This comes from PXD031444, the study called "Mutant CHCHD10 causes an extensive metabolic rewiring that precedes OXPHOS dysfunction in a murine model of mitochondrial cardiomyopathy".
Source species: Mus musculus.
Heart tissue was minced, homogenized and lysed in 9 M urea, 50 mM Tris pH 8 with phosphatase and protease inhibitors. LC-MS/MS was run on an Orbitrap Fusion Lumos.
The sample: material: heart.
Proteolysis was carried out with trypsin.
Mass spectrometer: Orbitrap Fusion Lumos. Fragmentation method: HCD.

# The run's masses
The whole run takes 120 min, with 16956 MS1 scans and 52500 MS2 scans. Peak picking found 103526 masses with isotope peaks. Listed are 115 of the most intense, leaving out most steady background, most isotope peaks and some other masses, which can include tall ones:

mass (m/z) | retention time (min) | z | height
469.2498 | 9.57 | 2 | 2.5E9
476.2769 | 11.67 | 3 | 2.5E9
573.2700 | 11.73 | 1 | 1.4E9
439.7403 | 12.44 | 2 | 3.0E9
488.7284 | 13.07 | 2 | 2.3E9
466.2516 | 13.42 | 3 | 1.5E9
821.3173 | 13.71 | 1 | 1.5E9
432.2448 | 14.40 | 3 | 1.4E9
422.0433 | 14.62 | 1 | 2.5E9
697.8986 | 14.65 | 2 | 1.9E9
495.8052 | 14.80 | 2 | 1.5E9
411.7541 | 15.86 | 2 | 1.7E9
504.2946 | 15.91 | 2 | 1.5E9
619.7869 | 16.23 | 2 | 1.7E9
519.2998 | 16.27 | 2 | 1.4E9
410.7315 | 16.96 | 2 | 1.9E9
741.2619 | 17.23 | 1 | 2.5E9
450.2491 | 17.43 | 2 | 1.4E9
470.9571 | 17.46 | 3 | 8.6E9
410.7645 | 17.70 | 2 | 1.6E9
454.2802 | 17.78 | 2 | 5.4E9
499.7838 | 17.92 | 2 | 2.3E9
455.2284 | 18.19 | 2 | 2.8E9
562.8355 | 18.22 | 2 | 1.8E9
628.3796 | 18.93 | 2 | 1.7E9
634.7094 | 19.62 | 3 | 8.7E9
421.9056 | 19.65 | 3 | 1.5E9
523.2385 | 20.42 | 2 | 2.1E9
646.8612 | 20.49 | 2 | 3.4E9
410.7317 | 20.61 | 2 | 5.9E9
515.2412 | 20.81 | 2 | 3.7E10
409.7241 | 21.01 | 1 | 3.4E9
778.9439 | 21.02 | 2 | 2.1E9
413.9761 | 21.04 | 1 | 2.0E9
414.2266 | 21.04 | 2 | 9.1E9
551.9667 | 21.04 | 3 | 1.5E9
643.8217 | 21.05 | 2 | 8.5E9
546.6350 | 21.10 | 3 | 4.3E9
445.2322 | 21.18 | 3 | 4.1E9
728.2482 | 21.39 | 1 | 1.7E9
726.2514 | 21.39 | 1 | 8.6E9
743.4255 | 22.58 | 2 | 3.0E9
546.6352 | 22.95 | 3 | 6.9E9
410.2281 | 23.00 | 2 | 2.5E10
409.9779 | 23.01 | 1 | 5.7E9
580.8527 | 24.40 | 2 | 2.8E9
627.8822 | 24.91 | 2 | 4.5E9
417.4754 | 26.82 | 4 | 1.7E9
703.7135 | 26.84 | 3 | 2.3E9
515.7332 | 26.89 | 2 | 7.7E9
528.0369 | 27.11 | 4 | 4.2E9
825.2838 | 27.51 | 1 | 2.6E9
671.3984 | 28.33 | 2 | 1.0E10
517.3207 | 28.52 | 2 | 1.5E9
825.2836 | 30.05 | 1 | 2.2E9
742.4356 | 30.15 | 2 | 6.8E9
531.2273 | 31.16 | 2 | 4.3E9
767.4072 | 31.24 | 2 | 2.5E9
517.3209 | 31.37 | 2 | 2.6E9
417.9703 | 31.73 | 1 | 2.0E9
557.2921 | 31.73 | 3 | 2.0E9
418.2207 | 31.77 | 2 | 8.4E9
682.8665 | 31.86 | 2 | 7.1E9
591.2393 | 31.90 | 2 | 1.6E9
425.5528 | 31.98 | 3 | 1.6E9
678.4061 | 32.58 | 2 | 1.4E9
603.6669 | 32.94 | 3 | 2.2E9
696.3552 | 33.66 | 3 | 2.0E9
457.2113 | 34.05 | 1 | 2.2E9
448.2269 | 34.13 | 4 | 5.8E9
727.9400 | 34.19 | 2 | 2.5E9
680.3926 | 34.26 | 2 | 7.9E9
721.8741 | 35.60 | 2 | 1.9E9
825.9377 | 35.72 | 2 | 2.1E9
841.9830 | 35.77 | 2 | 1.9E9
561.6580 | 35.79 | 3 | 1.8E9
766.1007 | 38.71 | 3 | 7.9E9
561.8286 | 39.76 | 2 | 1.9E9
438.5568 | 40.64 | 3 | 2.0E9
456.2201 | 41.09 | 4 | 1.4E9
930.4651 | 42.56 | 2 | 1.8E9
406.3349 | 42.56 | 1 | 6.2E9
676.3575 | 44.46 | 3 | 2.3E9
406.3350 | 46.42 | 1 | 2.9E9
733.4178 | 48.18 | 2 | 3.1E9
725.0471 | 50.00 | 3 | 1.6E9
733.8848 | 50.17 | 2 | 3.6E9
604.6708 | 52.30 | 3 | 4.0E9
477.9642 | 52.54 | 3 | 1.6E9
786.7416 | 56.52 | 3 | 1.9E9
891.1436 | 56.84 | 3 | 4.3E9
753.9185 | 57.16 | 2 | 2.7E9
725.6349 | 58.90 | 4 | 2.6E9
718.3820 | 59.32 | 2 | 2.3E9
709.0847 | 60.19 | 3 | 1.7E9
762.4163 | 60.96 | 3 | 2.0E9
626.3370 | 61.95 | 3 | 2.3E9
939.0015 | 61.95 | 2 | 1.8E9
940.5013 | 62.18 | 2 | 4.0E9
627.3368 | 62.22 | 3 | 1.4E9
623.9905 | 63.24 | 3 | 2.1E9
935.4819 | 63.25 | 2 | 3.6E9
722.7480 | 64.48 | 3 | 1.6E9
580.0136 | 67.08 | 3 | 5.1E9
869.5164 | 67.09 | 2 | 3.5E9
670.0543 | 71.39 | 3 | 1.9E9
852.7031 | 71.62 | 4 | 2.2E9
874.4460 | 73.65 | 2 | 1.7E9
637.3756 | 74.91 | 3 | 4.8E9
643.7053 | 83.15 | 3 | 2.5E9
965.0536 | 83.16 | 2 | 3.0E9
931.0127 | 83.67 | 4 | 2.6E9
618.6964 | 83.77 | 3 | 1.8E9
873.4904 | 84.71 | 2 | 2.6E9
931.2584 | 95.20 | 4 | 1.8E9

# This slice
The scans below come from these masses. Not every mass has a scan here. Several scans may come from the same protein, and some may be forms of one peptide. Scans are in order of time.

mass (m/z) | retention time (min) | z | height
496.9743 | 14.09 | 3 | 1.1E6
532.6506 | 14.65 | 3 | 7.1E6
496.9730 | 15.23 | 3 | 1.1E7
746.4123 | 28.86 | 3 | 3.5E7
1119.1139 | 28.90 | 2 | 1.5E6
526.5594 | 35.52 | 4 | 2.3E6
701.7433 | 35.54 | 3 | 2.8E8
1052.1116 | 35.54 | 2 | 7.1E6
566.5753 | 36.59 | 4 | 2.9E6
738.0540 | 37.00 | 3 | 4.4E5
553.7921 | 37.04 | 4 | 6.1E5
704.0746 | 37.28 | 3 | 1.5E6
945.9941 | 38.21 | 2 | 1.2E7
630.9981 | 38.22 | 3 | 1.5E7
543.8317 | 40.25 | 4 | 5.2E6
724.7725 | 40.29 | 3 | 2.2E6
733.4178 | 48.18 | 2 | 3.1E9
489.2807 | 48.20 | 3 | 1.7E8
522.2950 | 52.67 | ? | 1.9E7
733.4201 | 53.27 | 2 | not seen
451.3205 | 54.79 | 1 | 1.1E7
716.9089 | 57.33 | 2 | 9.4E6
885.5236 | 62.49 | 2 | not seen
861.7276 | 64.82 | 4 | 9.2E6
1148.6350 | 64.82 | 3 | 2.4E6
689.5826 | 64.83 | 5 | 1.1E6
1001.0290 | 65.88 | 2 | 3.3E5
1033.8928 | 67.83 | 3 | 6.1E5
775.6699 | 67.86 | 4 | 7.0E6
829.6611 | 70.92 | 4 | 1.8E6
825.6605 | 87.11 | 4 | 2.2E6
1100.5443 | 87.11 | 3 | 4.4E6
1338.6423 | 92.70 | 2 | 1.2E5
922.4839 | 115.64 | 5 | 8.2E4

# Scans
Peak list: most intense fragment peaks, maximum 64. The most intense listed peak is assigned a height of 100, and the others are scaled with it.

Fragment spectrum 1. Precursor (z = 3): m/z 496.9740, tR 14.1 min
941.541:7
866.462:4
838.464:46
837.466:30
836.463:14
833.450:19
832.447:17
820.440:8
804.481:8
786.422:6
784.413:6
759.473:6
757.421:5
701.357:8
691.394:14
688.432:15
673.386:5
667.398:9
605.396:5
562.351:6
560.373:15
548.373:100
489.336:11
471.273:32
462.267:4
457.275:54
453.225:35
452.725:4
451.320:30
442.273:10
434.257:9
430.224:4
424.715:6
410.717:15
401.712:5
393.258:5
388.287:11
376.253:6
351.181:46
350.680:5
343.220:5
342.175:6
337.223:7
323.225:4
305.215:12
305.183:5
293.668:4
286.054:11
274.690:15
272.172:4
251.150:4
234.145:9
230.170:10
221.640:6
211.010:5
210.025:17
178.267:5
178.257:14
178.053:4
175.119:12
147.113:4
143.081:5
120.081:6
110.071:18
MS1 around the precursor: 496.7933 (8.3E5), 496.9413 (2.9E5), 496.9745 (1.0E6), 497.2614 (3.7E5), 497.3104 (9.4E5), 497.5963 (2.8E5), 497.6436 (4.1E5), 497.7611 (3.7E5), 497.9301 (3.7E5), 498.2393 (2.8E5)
ID: EK[TMTpro]ELHPK[TMTpro]
Certainty: 95%
Could also be: none found
Fragment ions: imm. H at 110.071, y2²⁺ at 274.690, cleaved tag at 305.215, y3²⁺ at 343.220, y1 at 451.320, b5-H2O²⁺ at 462.267, b5²⁺ at 471.273, y2 at 548.373, b2 at 562.351, b3-H2O at 673.386, b3 at 691.394, b4 at 804.481, b5 at 941.541

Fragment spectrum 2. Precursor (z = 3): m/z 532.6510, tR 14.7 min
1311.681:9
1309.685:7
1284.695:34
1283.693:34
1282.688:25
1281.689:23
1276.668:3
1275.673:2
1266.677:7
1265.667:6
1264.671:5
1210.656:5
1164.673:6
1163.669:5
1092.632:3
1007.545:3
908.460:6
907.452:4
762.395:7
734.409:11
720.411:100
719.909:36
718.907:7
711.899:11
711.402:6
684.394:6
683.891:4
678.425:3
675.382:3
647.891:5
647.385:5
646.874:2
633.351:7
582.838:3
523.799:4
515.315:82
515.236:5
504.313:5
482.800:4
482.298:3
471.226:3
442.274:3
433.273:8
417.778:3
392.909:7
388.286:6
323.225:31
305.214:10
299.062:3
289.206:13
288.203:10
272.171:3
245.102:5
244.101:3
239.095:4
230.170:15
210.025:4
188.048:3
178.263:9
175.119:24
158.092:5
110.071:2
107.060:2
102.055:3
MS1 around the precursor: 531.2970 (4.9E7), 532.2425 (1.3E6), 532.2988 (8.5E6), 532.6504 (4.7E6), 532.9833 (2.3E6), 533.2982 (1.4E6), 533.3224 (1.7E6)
ID: [TMTpro]-QAEEVK[TMTpro]QR
Certainty: 90%
Could also be: none found
Fragment ions: imm. E at 102.055, y1-NH3 at 158.092, y1 at 175.119, cleaved tag at 305.214, y4²⁺ at 417.778, b1 at 433.273, y5²⁺ at 482.298, b2 at 504.313, b3 at 633.351, b6²⁺ at 647.385, b6²⁺ M+1 at 647.891, b4 at 762.395, y6 at 1092.632, y7 at 1163.669, y7 M+1 at 1164.673

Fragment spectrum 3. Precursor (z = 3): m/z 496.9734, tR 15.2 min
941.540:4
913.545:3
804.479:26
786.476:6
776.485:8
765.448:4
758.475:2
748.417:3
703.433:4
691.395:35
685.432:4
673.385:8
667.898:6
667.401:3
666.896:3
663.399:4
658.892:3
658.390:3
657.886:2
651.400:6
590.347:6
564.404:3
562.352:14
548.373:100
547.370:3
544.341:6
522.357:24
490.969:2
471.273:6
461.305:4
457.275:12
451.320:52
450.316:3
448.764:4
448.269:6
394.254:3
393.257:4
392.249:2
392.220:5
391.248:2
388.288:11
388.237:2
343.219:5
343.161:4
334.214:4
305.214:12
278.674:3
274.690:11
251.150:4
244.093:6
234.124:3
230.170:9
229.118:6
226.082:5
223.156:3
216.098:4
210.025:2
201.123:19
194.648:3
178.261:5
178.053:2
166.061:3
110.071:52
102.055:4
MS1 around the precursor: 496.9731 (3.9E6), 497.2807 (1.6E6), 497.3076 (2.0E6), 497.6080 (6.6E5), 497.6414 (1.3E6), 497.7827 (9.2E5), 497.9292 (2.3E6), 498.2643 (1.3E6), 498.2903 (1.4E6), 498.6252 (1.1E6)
Same precursor as scan 1. Recurring here: that scan's b3, b4, b5, b5²⁺, y1, y2, y2²⁺ and y3²⁺.
ID: EK[TMTpro]ELHPK[TMTpro]
Certainty: 95%
Could also be: none found
Fragment ions: a1 at 102.055, imm. H at 110.071, internal-LH-CO at 223.156, internal-LH at 251.150, y2²⁺ at 274.690, cleaved tag at 305.214, y3²⁺ at 343.219, y4-NH3²⁺ at 391.248, y1 at 451.320, b5²⁺ at 471.273, parent-H2O³⁺ at 490.969, b2-H2O at 544.341, y2 at 548.373, b2 at 562.352, a3 at 663.399, b3-H2O at 673.385, y3 at 685.432, b3 at 691.395, a4 at 776.485, b4-H2O at 786.476, b4 at 804.479, a5 at 913.545, b5 at 941.540

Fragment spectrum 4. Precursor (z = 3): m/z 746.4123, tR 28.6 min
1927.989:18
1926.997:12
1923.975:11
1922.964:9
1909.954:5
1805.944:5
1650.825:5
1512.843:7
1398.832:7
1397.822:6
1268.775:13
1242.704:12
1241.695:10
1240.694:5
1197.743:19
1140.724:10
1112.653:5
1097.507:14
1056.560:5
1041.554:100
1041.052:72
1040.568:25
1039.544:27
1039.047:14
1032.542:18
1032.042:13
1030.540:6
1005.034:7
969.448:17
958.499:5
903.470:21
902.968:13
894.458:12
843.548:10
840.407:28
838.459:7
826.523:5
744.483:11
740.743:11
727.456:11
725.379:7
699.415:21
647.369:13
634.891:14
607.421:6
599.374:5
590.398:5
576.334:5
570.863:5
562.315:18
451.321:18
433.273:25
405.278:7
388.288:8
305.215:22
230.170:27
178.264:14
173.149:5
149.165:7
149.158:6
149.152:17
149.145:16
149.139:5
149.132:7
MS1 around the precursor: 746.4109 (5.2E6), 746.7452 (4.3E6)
ID: [TMTpro]-QEYDEAGPSIVHRK[TMTpro]
Certainty: 99%
Could also be: none found
Fragment ions: cleaved tag at 305.215, a1 at 405.278, b1 at 433.273, y1 at 451.321, b2 at 562.315, y7²⁺ at 570.863, y2-NH3 at 590.398, y8²⁺ at 599.374, y2 at 607.421, y9²⁺ at 634.891, y10²⁺ at 699.415, b3 at 725.379, y3-NH3 at 727.456, y3 at 744.483, y4-NH3 at 826.523, y12²⁺ at 838.459, b4 at 840.407, y4 at 843.548, b5 at 969.448, b7 at 1097.507, y7 at 1140.724, y8 at 1197.743, y9 at 1268.775, y10 at 1397.822, y10 M+1 at 1398.832, y11 at 1512.843

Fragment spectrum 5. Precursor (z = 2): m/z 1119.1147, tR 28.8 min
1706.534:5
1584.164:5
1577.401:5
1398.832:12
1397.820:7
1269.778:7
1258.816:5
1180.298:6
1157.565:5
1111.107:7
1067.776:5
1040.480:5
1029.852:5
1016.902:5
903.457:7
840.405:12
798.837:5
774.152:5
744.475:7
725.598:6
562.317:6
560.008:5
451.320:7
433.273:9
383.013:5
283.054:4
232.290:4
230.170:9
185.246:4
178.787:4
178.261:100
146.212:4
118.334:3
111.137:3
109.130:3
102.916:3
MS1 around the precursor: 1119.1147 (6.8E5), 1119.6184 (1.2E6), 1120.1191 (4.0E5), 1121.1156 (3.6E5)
Same neutral mass as scan 4, in a different charge state and at about the same time. Shared peaks include that scan's b1, b2, b4, y1, y3 and y10.
ID: [TMTpro]-QEYDEAGPSIVHRK[TMTpro]
Certainty: 90%
Could also be: none found
Fragment ions: b1 at 433.273, y1 at 451.320, b2 at 562.317, y3 at 744.475, b4 at 840.405, b6 at 1040.480, y10 at 1397.820, y10 M+1 at 1398.832

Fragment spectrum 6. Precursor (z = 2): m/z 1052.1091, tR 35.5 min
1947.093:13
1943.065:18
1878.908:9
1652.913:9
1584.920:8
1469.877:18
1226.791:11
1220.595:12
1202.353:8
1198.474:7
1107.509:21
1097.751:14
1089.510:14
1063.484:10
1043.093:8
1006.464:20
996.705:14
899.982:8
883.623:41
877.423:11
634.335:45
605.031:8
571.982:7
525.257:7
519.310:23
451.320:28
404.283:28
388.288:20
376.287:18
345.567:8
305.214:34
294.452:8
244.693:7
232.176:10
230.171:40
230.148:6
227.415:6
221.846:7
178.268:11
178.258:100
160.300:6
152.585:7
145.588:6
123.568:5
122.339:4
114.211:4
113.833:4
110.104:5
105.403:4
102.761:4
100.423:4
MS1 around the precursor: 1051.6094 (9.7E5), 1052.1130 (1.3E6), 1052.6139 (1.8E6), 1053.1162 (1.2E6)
ID: [TMTpro]-VDDNEETIK[TMTpro]K[TMTpro]
Certainty: 99%
Could also be: none found
Fragment ions: cleaved tag at 305.214, a1 at 376.287, b1 at 404.283, y1 at 451.320, b2 at 519.310, b3 at 634.335, b5 at 877.423, y2 at 883.623, y3 at 996.705, b6 at 1006.464, b7-H2O at 1089.510, y4 at 1097.751, b7 at 1107.509, b8 at 1220.595, y5 at 1226.791, y7 at 1469.877, y8 at 1584.920

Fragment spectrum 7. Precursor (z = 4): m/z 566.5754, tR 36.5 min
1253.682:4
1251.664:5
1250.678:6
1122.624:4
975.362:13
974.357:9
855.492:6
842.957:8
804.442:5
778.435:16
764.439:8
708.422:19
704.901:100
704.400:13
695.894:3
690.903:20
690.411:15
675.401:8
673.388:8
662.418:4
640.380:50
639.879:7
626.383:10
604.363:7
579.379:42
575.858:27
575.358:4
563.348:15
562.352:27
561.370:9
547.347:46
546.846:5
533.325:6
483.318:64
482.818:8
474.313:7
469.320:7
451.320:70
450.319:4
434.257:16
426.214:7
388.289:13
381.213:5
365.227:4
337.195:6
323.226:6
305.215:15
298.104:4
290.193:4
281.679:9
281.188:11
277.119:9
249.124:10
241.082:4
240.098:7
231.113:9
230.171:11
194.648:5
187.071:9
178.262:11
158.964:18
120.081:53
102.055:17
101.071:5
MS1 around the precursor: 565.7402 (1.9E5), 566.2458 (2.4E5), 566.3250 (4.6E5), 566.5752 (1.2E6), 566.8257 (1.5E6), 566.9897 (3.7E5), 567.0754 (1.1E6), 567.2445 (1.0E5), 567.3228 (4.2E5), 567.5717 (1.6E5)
ID: [TMTpro]-EVK[TMTpro]QGEEFEQK[TMTpro]
Certainty: 99%
Could also be: none found
Fragment ions: imm. Q at 101.071, imm. E at 102.055, imm. F at 120.081, internal-GE at 187.071, internal-EF-CO at 249.124, internal-EF at 277.119, y2-NH3²⁺ at 281.679, y2²⁺ at 290.193, cleaved tag at 305.215, b1 at 434.257, y1 at 451.320, b3-H2O²⁺ at 474.313, b3²⁺ at 483.318, b2 at 533.325, b4²⁺ at 547.347, y2-H2O at 561.370, y2-NH3 at 562.352, b5²⁺ at 575.858, y2 at 579.379, b6²⁺ at 640.380, y3-H2O at 690.411, b7-H2O²⁺ at 695.894, b7²⁺ at 704.901, y3 at 708.422, b8²⁺ at 778.435, b9²⁺ at 842.957, y4 at 855.492

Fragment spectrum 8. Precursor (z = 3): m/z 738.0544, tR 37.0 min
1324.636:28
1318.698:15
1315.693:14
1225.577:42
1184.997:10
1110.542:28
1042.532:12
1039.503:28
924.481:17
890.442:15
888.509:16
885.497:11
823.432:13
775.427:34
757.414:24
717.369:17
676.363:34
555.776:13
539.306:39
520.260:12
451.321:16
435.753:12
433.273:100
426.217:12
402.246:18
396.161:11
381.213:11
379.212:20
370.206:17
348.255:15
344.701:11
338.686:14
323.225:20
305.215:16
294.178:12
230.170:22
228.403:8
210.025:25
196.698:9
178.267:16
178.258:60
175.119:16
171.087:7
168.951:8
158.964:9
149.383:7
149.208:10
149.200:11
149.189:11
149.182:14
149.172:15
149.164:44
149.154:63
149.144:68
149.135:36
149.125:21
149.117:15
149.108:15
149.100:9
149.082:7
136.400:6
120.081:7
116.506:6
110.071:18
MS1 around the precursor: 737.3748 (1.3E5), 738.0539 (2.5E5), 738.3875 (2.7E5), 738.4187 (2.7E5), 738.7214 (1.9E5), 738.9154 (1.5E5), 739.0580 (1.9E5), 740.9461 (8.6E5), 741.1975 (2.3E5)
ID: [TMTpro]-QPGTSLVDADTFHHQVR
Certainty: 99%
Could also be: none found
Fragment ions: imm. H at 110.071, imm. F at 120.081, y1 at 175.119, cleaved tag at 305.215, y5²⁺ at 338.686, y3 at 402.246, b1 at 433.273, y8²⁺ at 520.260, y4 at 539.306, y9²⁺ at 555.776, y5 at 676.363, b5-H2O at 757.414, b5 at 775.427, y6 at 823.432, b6 at 888.509, y16²⁺ at 890.442, y7 at 924.481, y8 at 1039.503, y9 at 1110.542, y10 at 1225.577, y11 at 1324.636

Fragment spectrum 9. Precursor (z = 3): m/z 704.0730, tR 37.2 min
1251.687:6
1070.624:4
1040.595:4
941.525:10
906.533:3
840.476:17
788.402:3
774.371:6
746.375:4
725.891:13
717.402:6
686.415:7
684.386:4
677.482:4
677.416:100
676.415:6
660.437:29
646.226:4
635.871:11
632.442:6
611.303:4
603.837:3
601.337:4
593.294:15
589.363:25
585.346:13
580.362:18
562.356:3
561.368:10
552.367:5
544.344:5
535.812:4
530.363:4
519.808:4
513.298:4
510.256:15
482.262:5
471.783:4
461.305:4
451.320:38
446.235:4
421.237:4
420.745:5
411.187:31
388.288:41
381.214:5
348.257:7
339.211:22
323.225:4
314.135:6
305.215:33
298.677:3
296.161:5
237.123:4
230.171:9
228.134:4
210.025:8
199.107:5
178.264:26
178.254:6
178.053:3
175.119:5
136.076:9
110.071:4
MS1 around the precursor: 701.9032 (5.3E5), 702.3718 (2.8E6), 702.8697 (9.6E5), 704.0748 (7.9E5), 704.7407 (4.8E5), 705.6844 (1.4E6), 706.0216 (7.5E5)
ID: VQK[TMTpro]PPTDVTYPEK[TMTpro]
Certainty: 99%
Could also be: none found
Fragment ions: imm. Y at 136.076, internal-PT at 199.107, b2 at 228.134, internal-PPT at 296.161, cleaved tag at 305.215, internal-PTD at 314.135, y3²⁺ at 339.211, internal-PPTD at 411.187, y4²⁺ at 420.745, y1 at 451.320, internal-PPTDV at 510.256, internal-K[TMTpro]P at 530.363, b7²⁺ at 535.812, internal-QK[TMTpro] at 561.368, y2-H2O at 562.356, y2 at 580.362, b8²⁺ at 585.346, internal-PPTDVT at 611.303, a3 at 632.442, b9²⁺ at 635.871, b3 at 660.437, y3 at 677.416, b10²⁺ at 717.402, y10²⁺ at 725.891, y4 at 840.476, y5 at 941.525, y6 at 1040.595, b7 at 1070.624

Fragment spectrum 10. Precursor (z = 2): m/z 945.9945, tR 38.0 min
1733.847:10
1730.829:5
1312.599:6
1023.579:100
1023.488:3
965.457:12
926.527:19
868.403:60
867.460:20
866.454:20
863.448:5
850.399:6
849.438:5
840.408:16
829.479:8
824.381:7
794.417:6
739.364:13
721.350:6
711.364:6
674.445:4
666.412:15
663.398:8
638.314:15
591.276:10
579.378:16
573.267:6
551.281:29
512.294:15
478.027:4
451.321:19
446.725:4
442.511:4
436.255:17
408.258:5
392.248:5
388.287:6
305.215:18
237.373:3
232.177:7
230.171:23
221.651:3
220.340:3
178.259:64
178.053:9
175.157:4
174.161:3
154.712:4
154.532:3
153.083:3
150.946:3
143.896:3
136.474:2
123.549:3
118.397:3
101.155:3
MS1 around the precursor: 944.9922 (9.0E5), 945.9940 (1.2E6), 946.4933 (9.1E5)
ID: [TMTpro]-MDSTEPPYSQK[TMTpro]
Certainty: 99%
Could also be: none found
Fragment ions: cleaved tag at 305.215, a1 at 408.258, b1 at 436.255, y1 at 451.321, y6²⁺ at 512.294, b2 at 551.281, internal-PPYSQ at 573.267, y2 at 579.378, b3 at 638.314, y3 at 666.412, a4 at 711.364, b4-H2O at 721.350, b4 at 739.364, y4 at 829.479, a5 at 840.408, b5-H2O at 850.399, b5 at 868.403, y5 at 926.527, b6 at 965.457, y6 at 1023.579, b9 at 1312.599

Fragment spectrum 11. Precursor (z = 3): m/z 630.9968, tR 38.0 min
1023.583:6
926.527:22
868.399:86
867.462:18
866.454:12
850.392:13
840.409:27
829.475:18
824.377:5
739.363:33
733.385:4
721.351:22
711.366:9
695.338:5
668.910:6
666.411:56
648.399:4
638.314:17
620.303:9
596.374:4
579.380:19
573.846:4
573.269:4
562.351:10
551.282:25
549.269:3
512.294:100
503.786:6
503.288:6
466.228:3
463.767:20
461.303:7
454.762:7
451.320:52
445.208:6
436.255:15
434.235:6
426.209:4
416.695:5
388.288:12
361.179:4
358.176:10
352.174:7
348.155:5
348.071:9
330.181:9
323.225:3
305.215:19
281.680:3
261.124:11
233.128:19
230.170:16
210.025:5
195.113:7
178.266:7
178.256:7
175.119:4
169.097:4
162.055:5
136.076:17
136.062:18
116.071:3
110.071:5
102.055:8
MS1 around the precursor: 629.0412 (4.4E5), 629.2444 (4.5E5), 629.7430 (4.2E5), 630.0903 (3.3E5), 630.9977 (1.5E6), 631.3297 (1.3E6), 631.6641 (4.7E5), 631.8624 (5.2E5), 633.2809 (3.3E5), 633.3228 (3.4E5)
Same neutral mass as scan 10, in a different charge state and at about the same time. Shared peaks include that scan's b5, y1, y2, y3, y4, y5, y6 and y6²⁺.
ID: [TMTpro]-MDSTEPPYSQK[TMTpro]
Certainty: 99%
Could also be: none found
Fragment ions: imm. E at 102.055, imm. Y at 136.076, internal-PP at 195.113, internal-PY-CO at 233.128, internal-PY at 261.124, y2-NH3²⁺ at 281.680, cleaved tag at 305.215, internal-PYS at 348.155, internal-PPY at 358.176, b1 at 436.255, internal-PPYS at 445.208, y1 at 451.320, y5-H2O²⁺ at 454.762, y5²⁺ at 463.767, y6-H2O²⁺ at 503.288, y6-H2O²⁺ M+1 at 503.786, y6²⁺ at 512.294, b2 at 551.282, y2-NH3 at 562.351, internal-PPYSQ at 573.269, y2 at 579.380, b3-H2O at 620.303, b3 at 638.314, y3-H2O at 648.399, y3 at 666.411, a4 at 711.366, b4-H2O at 721.351, b4 at 739.363, y4 at 829.475, a5 at 840.409, b5-H2O at 850.392, b5 at 868.399, y5 at 926.527, y6 at 1023.583

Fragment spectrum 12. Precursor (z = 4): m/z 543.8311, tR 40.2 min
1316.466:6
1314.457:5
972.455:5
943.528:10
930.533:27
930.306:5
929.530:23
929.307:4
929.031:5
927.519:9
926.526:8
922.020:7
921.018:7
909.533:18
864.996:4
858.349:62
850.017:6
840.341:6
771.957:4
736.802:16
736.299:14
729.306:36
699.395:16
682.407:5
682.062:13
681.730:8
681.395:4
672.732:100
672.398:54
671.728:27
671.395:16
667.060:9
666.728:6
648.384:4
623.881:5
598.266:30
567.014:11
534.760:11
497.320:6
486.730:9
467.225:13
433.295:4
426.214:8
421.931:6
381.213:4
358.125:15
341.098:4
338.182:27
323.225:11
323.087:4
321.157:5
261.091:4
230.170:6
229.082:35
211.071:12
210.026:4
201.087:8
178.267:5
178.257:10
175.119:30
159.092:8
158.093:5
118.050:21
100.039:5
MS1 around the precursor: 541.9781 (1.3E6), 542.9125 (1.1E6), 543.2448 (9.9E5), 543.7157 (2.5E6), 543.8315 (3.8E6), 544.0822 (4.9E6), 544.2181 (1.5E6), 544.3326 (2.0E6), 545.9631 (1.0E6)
ID: [TMTpro]-QK[TMTpro]QNRPIPQWIR
Certainty: 99%
Could also be: none found
Fragment ions: y1-NH3 at 158.093, imm. W at 159.092, y1 at 175.119, b5³⁺ at 421.931, b2²⁺ at 433.295, b3²⁺ at 497.320, b9³⁺ at 567.014, b5-NH3²⁺ at 623.881, b11³⁺ at 666.728, b11³⁺ M+1 at 667.060, y5 at 699.395, b9²⁺ at 850.017, y7 at 909.533

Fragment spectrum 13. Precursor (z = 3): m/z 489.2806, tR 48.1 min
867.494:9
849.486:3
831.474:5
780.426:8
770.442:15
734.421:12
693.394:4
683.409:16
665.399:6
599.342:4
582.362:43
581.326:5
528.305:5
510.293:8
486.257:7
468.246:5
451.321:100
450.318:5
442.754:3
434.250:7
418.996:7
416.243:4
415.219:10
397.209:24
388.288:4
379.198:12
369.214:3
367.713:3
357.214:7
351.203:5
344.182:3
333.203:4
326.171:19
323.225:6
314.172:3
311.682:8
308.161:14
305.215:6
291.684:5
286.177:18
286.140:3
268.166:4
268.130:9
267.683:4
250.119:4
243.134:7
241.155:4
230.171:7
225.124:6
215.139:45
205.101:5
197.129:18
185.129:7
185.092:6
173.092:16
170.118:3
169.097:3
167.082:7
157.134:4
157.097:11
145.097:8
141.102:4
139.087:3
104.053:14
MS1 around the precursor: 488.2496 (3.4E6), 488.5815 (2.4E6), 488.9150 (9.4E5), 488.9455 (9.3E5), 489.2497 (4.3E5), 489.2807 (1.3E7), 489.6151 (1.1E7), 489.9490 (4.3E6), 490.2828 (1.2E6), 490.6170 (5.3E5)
ID: EITALAPSTMK[TMTpro]
Certainty: 99%
Could also be: none found
Fragment ions: imm. M at 104.053, internal-AP-CO at 141.102, internal-TA-CO at 145.097, internal-PS-CO at 157.097, internal-AL-CO at 157.134, internal-PS-H2O at 167.082, internal-AP at 169.097, internal-TA at 173.092, internal-PS at 185.092, internal-AL at 185.129, a2 at 215.139, b2-H2O at 225.124, b2 at 243.134, internal-PST-H2O at 268.130, internal-ITA-H2O at 268.166, internal-PST at 286.140, internal-ITA at 286.177, y2²⁺ at 291.684, cleaved tag at 305.215, b3-H2O at 326.171, y3-H2O²⁺ at 333.203, b3 at 344.182, internal-TALA at 357.214, internal-LAPS at 369.214, b4-H2O at 397.209, b4 at 415.219, y5²⁺ at 434.250, y1 at 451.321, b5-H2O at 510.293, b5 at 528.305, b6-H2O at 581.326, y2 at 582.362, b6 at 599.342, y3-H2O at 665.399, y3 at 683.409, y4 at 770.442, y5-H2O at 849.486, y5 at 867.494

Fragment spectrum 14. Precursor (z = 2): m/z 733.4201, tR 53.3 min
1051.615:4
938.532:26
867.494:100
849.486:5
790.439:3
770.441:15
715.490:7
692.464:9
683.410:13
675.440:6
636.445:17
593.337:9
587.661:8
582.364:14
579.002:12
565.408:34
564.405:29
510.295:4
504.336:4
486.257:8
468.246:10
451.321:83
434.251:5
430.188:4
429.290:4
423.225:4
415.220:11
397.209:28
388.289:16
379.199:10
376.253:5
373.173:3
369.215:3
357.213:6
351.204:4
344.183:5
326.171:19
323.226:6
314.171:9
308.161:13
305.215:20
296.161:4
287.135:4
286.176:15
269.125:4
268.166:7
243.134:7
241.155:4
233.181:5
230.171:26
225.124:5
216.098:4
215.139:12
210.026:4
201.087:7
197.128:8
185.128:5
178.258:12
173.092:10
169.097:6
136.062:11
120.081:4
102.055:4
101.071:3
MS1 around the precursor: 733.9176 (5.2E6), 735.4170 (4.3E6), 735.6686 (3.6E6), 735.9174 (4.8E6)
The same neutral mass as scan 13, at another charge, but 5 min later. Shared peaks include that scan's b3, b4, y1, y2, y3, y4, y5 and y5²⁺.
ID: EITALAPSTMK[TMTpro]
Certainty: 99%
Could also be: none found
Fragment ions: a1 at 102.055, internal-AP at 169.097, internal-TA at 173.092, internal-AL at 185.128, a2 at 215.139, b2-H2O at 225.124, b2 at 243.134, internal-ITA-H2O at 268.166, internal-ITA at 286.176, cleaved tag at 305.215, b3-H2O at 326.171, b3 at 344.183, internal-TALA at 357.213, internal-LAPS at 369.215, b4-H2O at 397.209, b4 at 415.220, y5²⁺ at 434.251, y1 at 451.321, b5-H2O at 510.295, y2 at 582.364, y3 at 683.410, y4 at 770.441, y5-H2O at 849.486, y5 at 867.494, y6 at 938.532, y7 at 1051.615

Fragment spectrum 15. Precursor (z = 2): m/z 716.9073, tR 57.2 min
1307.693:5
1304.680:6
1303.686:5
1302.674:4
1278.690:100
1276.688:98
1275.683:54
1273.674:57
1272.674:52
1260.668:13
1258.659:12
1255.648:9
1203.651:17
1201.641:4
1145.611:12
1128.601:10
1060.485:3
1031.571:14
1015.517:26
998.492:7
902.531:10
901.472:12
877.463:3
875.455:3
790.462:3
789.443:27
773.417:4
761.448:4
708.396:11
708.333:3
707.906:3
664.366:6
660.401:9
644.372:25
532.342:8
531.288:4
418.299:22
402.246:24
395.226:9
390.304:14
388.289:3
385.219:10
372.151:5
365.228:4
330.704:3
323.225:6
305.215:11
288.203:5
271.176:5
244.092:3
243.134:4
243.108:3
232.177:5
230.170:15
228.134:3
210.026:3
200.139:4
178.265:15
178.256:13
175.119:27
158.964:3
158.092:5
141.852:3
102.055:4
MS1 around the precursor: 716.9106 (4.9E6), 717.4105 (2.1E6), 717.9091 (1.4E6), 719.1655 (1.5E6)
ID: [TMTpro]-LNQELENLR
Certainty: 99%
Could also be: none found
Fragment ions: imm. E at 102.055, y1-NH3 at 158.092, y1 at 175.119, y2-NH3 at 271.176, y2 at 288.203, cleaved tag at 305.215, internal-NQE at 372.151, y3-NH3 at 385.219, a1 at 390.304, y3 at 402.246, b1 at 418.299, y4 at 531.288, b2 at 532.342, y5 at 644.372, b3 at 660.401, parent-H2O²⁺ at 707.906, parent-NH3²⁺ at 708.396, a4 at 761.448, y6 at 773.417, b4 at 789.443, y7 at 901.472, b5 at 902.531, y8-NH3 at 998.492, y8 at 1015.517, b6 at 1031.571, b7 at 1145.611

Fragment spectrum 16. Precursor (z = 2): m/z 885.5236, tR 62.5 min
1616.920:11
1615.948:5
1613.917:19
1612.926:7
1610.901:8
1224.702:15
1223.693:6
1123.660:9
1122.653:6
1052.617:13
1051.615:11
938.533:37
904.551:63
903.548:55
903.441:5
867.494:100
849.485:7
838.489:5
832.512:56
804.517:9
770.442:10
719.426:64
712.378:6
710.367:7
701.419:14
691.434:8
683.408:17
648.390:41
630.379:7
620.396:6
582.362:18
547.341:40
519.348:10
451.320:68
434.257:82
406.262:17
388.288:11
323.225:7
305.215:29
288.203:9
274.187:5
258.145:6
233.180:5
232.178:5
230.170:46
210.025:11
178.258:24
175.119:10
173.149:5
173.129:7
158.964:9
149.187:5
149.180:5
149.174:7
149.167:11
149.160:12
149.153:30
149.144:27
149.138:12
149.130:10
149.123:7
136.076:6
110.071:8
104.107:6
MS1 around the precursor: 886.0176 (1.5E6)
Relative to scan 14, this peptide measures about 304.21 Da heavier. The peaks in common include that scan's y1, y2, y3, y4, y5, y6 and y7. Moved by the same mass: that scan's b2 to 547.341, b3 to 648.390, b4 to 719.426.
ID: [TMTpro]-EITALAPSTMK[TMTpro]
Certainty: 99%
Could also be: none found
Fragment ions: cleaved tag at 305.215, a1 at 406.262, b1 at 434.257, y1 at 451.320, a2 at 519.348, b2 at 547.341, y2 at 582.362, a3 at 620.396, b3-H2O at 630.379, b3 at 648.390, y3 at 683.408, a4 at 691.434, b4-H2O at 701.419, b4 at 719.426, y4 at 770.442, a5 at 804.517, b5 at 832.512, y5-H2O at 849.485, y5 at 867.494, b6 at 903.548, b6 M+1 at 904.551, y6 at 938.533, y7 at 1051.615, y7 M+1 at 1052.617, y8 at 1122.653, y9 at 1223.693

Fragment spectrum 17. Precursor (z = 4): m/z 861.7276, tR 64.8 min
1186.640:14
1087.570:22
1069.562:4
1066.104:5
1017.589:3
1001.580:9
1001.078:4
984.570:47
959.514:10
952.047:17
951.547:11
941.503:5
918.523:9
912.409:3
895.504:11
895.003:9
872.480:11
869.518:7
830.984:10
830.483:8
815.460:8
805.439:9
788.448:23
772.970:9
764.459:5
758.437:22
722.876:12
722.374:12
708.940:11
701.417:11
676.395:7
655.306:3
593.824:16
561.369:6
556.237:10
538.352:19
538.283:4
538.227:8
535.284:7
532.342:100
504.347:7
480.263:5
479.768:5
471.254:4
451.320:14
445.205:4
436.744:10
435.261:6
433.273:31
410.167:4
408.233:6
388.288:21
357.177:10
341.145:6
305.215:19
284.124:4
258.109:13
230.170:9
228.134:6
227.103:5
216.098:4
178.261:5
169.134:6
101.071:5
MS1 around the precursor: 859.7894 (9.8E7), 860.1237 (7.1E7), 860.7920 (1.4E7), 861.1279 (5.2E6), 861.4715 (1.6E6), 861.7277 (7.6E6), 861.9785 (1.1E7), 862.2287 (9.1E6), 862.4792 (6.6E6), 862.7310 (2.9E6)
ID: [TMTpro]-QVPEGGSQVQEVLEDQK[TMTpro]PVSYSK[TMTpro]
Certainty: 99%
Could also be: none found
Fragment ions: imm. Q at 101.071, internal-SQ at 216.098, internal-PE at 227.103, internal-QV at 228.134, internal-QE at 258.109, internal-PEG at 284.124, cleaved tag at 305.215, internal-PEGG at 341.145, internal-VQE at 357.177, b1 at 433.273, y5-H2O²⁺ at 435.261, y1 at 451.320, a2 at 504.347, b2 at 532.342, y2 at 538.352, internal-PEGGSQ at 556.237, internal-QK[TMTpro] at 561.369, internal-DQK[TMTpro] at 676.395, y3 at 701.417, y7²⁺ at 708.940, b4 at 758.437, y8-NH3²⁺ at 764.459, y8²⁺ at 772.970, y4 at 788.448, internal-EDQK[TMTpro] at 805.439, b5 at 815.460, y9²⁺ at 830.483, y9²⁺ M+1 at 830.984, b6 at 872.480, y10²⁺ at 895.003, y10²⁺ M+1 at 895.504, b7-H2O at 941.503, y11²⁺ at 951.547, y11²⁺ M+1 at 952.047, b7 at 959.514, y6 at 984.570, y12²⁺ at 1001.078, y12²⁺ M+1 at 1001.580, b8-H2O at 1069.562, b8 at 1087.570, b9 at 1186.640

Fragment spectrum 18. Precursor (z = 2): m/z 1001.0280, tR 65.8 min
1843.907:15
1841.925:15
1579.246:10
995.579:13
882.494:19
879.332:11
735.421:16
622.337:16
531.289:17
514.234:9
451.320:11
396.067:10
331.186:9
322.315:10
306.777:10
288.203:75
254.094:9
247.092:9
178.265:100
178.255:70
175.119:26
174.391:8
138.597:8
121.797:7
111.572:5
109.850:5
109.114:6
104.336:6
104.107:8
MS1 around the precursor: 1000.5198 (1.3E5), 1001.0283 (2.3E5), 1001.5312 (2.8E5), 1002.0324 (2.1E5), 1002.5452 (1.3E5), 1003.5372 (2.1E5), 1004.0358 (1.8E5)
ID: [TMTpro]-TSEIFLSSTAEGADLR
Certainty: 90%
Could also be: none found
Fragment ions: y1 at 175.119, y2 at 288.203, y5 at 531.289, b3 at 622.337, b4 at 735.421, b5 at 882.494, b6 at 995.579

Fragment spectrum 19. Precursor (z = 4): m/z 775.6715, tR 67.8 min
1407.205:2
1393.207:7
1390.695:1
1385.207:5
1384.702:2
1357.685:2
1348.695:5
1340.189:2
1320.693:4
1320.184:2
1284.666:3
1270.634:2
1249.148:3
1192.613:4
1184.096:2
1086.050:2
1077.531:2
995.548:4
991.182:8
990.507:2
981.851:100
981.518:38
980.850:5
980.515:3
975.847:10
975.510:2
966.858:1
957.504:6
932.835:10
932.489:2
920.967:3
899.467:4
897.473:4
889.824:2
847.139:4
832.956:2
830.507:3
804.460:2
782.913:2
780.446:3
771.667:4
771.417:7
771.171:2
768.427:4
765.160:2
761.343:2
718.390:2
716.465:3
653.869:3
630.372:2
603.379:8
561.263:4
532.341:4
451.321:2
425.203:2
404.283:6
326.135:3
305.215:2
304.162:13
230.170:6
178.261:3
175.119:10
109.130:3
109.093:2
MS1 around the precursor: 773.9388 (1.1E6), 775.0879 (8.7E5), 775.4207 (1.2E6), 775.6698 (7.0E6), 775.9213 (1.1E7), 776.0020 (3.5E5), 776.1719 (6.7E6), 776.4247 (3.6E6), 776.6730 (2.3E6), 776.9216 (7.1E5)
ID: [TMTpro]-VQAINVSSRFEEEIK[TMTpro]AEQEER
Certainty: 99%
Could also be: none found
Fragment ions: y1 at 175.119, y2 at 304.162, cleaved tag at 305.215, b1 at 404.283, b2 at 532.341, y4 at 561.263, b3 at 603.379, b9²⁺ at 630.372, y8²⁺ at 653.869, b4 at 716.465, y9²⁺ at 718.390, y6 at 761.343, b11²⁺ at 768.427, parent-H2O⁴⁺ at 771.171, parent-NH3⁴⁺ at 771.417, parent-NH3⁴⁺ M+1 at 771.667, b15³⁺ at 780.446, y10²⁺ at 782.913, b5 at 830.507, b12²⁺ at 832.956, b17³⁺ at 847.139, b18³⁺ at 889.824, b13²⁺ at 897.473, y20³⁺ at 899.467, y12²⁺ at 920.967, b19³⁺ at 932.835, b20³⁺ at 975.847, y13-NH3²⁺ at 990.507, y15-NH3²⁺ at 1077.531, y15²⁺ at 1086.050, y17-NH3²⁺ at 1184.096, y17²⁺ at 1192.613, y18²⁺ at 1249.148, y19²⁺ at 1284.666, y20-NH3²⁺ at 1340.189, y20²⁺ at 1348.695

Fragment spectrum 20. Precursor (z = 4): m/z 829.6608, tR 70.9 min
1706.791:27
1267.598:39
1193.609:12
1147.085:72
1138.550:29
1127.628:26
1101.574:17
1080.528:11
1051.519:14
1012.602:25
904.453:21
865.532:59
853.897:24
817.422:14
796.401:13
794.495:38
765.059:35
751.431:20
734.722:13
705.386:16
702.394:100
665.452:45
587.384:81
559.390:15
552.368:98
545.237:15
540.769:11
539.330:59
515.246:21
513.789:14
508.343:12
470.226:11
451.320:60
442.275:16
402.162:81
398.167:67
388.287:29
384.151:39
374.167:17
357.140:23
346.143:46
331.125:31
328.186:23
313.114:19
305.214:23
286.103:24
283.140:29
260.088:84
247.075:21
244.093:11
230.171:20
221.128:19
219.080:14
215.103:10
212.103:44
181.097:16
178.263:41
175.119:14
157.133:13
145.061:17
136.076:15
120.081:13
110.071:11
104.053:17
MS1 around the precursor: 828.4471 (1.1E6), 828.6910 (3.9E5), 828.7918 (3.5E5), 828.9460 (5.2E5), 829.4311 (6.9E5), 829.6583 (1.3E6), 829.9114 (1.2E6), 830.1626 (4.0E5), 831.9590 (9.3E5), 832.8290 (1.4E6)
ID: SGDAAIVDMVP[Oxidation]GK[TMTpro]PMC[Carbamidomethyl]VESFSDYPPLGR
Certainty: 50%
Could also be: SGDAAIVDMVPGK[TMTpro]PM[Oxidation]C[Carbamidomethyl]VESFSDYPPLGR - 25%; SGDAAIVDM[Oxidation]VPGK[TMTpro]PMC[Carbamidomethyl]VESFSDYPPLGR - 20%
Fragment ions, assuming the first: imm. M at 104.053, imm. F at 120.081, imm. Y at 136.076, b2 at 145.061, y1 at 175.119, internal-GDA at 244.093, b3 at 260.088, cleaved tag at 305.214, b4-H2O at 313.114, internal-IVD at 328.186, b4 at 331.125, internal-VDM at 346.143, a5 at 374.167, b5-H2O at 384.151, b5 at 402.162, y4 at 442.275, b6 at 515.246, y5 at 539.330, internal-GK[TMTpro]P at 587.384, y6 at 702.394, y7 at 817.422, y8 at 904.453, y9 at 1051.519, b18-H2O²⁺ at 1080.528, y10 at 1138.550, y11 at 1267.598

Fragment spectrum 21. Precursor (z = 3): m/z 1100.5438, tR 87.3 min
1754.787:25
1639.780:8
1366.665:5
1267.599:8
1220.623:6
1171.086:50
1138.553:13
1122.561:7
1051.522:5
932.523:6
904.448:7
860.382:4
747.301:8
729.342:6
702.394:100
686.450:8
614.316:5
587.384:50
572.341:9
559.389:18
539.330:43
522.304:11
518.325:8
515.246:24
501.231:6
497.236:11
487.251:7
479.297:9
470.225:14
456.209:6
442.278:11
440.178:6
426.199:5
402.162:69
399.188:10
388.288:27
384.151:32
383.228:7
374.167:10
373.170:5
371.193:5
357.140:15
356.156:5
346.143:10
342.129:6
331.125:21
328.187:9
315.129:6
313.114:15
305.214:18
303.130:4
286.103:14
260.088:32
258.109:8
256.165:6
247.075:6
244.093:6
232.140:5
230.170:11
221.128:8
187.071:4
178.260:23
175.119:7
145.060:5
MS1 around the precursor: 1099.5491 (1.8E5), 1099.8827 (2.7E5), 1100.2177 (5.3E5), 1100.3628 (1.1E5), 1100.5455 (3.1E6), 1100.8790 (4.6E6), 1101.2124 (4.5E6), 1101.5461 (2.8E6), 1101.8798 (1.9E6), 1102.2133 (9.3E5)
ID: SGDAAIVDMVPGK[TMTpro]PMC[Carbamidomethyl]VESFSDYPPLGR
Certainty: 99%
Could also be: none found
Fragment ions: b2 at 145.060, y1 at 175.119, internal-DA at 187.071, y2 at 232.140, internal-GDA at 244.093, internal-DM at 247.075, internal-AAI at 256.165, internal-DAA at 258.109, b3 at 260.088, a4 at 303.130, cleaved tag at 305.214, b4-H2O at 313.114, internal-GDAA at 315.129, internal-IVD at 328.187, b4 at 331.125, internal-VDM at 346.143, internal-DAAI at 371.193, a5 at 374.167, b5-H2O at 384.151, b5 at 402.162, y4 at 442.278, a6 at 487.251, b6-H2O at 497.236, b6 at 515.246, y5-NH3 at 522.304, y5 at 539.330, internal-PGK[TMTpro] at 587.384, b7 at 614.316, internal-VPGK[TMTpro] at 686.450, y6 at 702.394, b8 at 729.342, b9 at 860.382, y8 at 904.448, y9 at 1051.522, y17²⁺ at 1122.561, y10 at 1138.553, y18²⁺ at 1171.086, y19²⁺ at 1220.623, y11 at 1267.599, y12 at 1366.665, y15 at 1754.787

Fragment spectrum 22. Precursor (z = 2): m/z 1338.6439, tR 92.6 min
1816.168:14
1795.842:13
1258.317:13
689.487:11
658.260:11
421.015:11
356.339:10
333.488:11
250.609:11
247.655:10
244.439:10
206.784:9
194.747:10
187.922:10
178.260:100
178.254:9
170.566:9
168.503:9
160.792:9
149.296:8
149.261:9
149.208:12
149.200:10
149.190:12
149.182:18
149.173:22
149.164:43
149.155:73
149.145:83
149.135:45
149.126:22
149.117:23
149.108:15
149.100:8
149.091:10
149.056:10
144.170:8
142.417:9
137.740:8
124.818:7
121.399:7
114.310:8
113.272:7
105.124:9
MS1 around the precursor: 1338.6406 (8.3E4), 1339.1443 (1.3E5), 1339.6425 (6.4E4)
ID: none found

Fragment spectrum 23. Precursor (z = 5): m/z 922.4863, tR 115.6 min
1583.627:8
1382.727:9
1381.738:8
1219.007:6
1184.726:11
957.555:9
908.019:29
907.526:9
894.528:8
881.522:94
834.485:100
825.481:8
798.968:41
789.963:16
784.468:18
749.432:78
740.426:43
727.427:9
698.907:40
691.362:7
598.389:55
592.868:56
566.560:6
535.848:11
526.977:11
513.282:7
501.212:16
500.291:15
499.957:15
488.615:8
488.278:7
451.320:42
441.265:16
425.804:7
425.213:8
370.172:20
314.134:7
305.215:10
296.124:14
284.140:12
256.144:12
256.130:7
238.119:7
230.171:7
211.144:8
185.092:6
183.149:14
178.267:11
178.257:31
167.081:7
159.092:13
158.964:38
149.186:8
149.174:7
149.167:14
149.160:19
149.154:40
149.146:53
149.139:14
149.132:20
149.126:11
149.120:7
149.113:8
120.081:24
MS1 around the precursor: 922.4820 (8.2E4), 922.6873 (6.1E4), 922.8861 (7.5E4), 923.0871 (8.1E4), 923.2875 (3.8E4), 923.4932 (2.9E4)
ID: [TMTpro]-K[TMTpro]IGYNPDTVAFVPISGWNGDNMLEPSANMPWFK[TMTpro]
Certainty: 90%
Could also be: none found
Fragment ions: imm. F at 120.081, imm. W at 159.092, internal-PS-H2O at 167.081, internal-PI-CO at 183.149, internal-PS at 185.092, internal-PI at 211.144, internal-PSA-H2O at 238.119, internal-PSA at 256.130, internal-PW-CO at 256.144, internal-PW at 284.140, internal-PDT-H2O at 296.124, cleaved tag at 305.215, internal-PDT at 314.134, internal-PSAN at 370.172, b2²⁺ at 425.804, y4²⁺ at 441.265, y1 at 451.320, internal-PSANM at 501.212, b4²⁺ at 535.848, b5²⁺ at 592.868, y2 at 598.389, y9²⁺ at 691.362, b7²⁺ at 698.907, b8-H2O²⁺ at 740.426, b8²⁺ at 749.432, y3 at 784.468, b9-H2O²⁺ at 789.963, b9²⁺ at 798.968, b10-H2O²⁺ at 825.481, b10²⁺ at 834.485, y4 at 881.522, b11²⁺ at 908.019, b12²⁺ at 957.555, b5 at 1184.726, y9 at 1381.738

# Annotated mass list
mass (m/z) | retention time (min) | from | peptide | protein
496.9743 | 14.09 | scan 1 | EK[TMTpro]ELHPK[TMTpro] | Ndufv3
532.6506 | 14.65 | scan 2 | [TMTpro]-QAEEVK[TMTpro]QR | Efhd2
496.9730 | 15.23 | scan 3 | EK[TMTpro]ELHPK[TMTpro] | Ndufv3
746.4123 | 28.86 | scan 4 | [TMTpro]-QEYDEAGPSIVHRK[TMTpro] | Acta2 (or a close relative)
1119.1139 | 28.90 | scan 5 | [TMTpro]-QEYDEAGPSIVHRK[TMTpro] | Acta2 (or a close relative)
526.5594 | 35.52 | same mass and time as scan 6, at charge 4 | [TMTpro]-VDDNEETIK[TMTpro]K[TMTpro] | Ak1
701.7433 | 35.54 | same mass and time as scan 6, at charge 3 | [TMTpro]-VDDNEETIK[TMTpro]K[TMTpro] | Ak1
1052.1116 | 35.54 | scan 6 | [TMTpro]-VDDNEETIK[TMTpro]K[TMTpro] | Ak1
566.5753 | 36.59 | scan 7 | [TMTpro]-EVK[TMTpro]QGEEFEQK[TMTpro] | Ak1
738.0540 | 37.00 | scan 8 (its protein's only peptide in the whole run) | [TMTpro]-QPGTSLVDADTFHHQVR | Emd (rests on one peptide)
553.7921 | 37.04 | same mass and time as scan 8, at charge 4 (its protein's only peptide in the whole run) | [TMTpro]-QPGTSLVDADTFHHQVR | Emd (rests on one peptide)
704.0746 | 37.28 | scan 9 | VQK[TMTpro]PPTDVTYPEK[TMTpro] | Ndufv3
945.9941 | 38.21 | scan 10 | [TMTpro]-MDSTEPPYSQK[TMTpro] | Eef1a1
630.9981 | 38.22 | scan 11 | [TMTpro]-MDSTEPPYSQK[TMTpro] | Eef1a1
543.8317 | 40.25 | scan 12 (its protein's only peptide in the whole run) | [TMTpro]-QK[TMTpro]QNRPIPQWIR | Rpl39 (rests on one peptide)
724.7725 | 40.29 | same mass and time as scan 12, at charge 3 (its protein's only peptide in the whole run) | [TMTpro]-QK[TMTpro]QNRPIPQWIR | Rpl39 (rests on one peptide)
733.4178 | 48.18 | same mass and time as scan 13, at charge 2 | EITALAPSTMK[TMTpro] | Acta2 (or a close relative)
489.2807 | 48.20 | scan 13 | EITALAPSTMK[TMTpro] | Acta2 (or a close relative)
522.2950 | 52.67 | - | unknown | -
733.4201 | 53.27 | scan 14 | EITALAPSTMK[TMTpro] | Acta2 (or a close relative)
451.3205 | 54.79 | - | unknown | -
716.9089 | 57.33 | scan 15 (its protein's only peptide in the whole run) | [TMTpro]-LNQELENLR | Bst2 (rests on one peptide)
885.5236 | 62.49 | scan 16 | [TMTpro]-EITALAPSTMK[TMTpro] | Acta2 (or a close relative)
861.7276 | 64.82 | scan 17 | [TMTpro]-QVPEGGSQVQEVLEDQK[TMTpro]PVSYSK[TMTpro] | Ndufv3
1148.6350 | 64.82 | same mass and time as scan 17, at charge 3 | [TMTpro]-QVPEGGSQVQEVLEDQK[TMTpro]PVSYSK[TMTpro] | Ndufv3
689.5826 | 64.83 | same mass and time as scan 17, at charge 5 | [TMTpro]-QVPEGGSQVQEVLEDQK[TMTpro]PVSYSK[TMTpro] | Ndufv3
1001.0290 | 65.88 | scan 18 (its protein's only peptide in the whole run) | [TMTpro]-TSEIFLSSTAEGADLR | Ankhd1 (rests on one peptide)
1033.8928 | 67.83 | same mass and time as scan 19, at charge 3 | [TMTpro]-VQAINVSSRFEEEIK[TMTpro]AEQEER | Efhd2
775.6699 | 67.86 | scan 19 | [TMTpro]-VQAINVSSRFEEEIK[TMTpro]AEQEER | Efhd2
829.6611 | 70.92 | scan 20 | SGDAAIVDMVP[Oxidation]GK[TMTpro]PMC[Carbamidomethyl]VESFSDYPPLGR (site uncertain) | Eef1a1
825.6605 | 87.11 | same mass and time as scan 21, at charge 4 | SGDAAIVDMVPGK[TMTpro]PMC[Carbamidomethyl]VESFSDYPPLGR | Eef1a1
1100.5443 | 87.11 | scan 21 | SGDAAIVDMVPGK[TMTpro]PMC[Carbamidomethyl]VESFSDYPPLGR | Eef1a1
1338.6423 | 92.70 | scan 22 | unknown | -
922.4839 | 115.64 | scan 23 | [TMTpro]-K[TMTpro]IGYNPDTVAFVPISGWNGDNMLEPSANMPWFK[TMTpro] | Eef1a1

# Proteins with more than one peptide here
- Scans 1, 3, 9 and 17: 3 peptides of NADH dehydrogenase (Ubiquinone) flavoprotein 3 (Ndufv3, Q91WP8). These scans cover residues 45-51, 213-225 and 356-378 of its 469 residues.
- Scans 2 and 19: 2 peptides of EF-hand domain-containing protein D2 (Efhd2, Q9D8Y0). These scans cover residues 198-218 and 221-228 of its 240 residues.
- Scans 4, 5, 13, 14 and 16: 2 peptides of Actin, aortic smooth muscle (Acta2, P62737). These scans cover residues 318-328 and 362-375 of its 377 residues. Each could also come from a close relative.
- Scans 6 and 7: 2 peptides of Adenylate kinase isoenzyme 1 (Ak1, Q9R0Y5). These scans cover residues 98-108 and 139-148 of its 194 residues.
- Scans 10, 11, 20, 21 and 23: 3 peptides of Elongation factor 1-alpha 1 (Eef1a1, P10126). These scans cover residues 155-165, 180-212 and 396-423 of its 462 residues.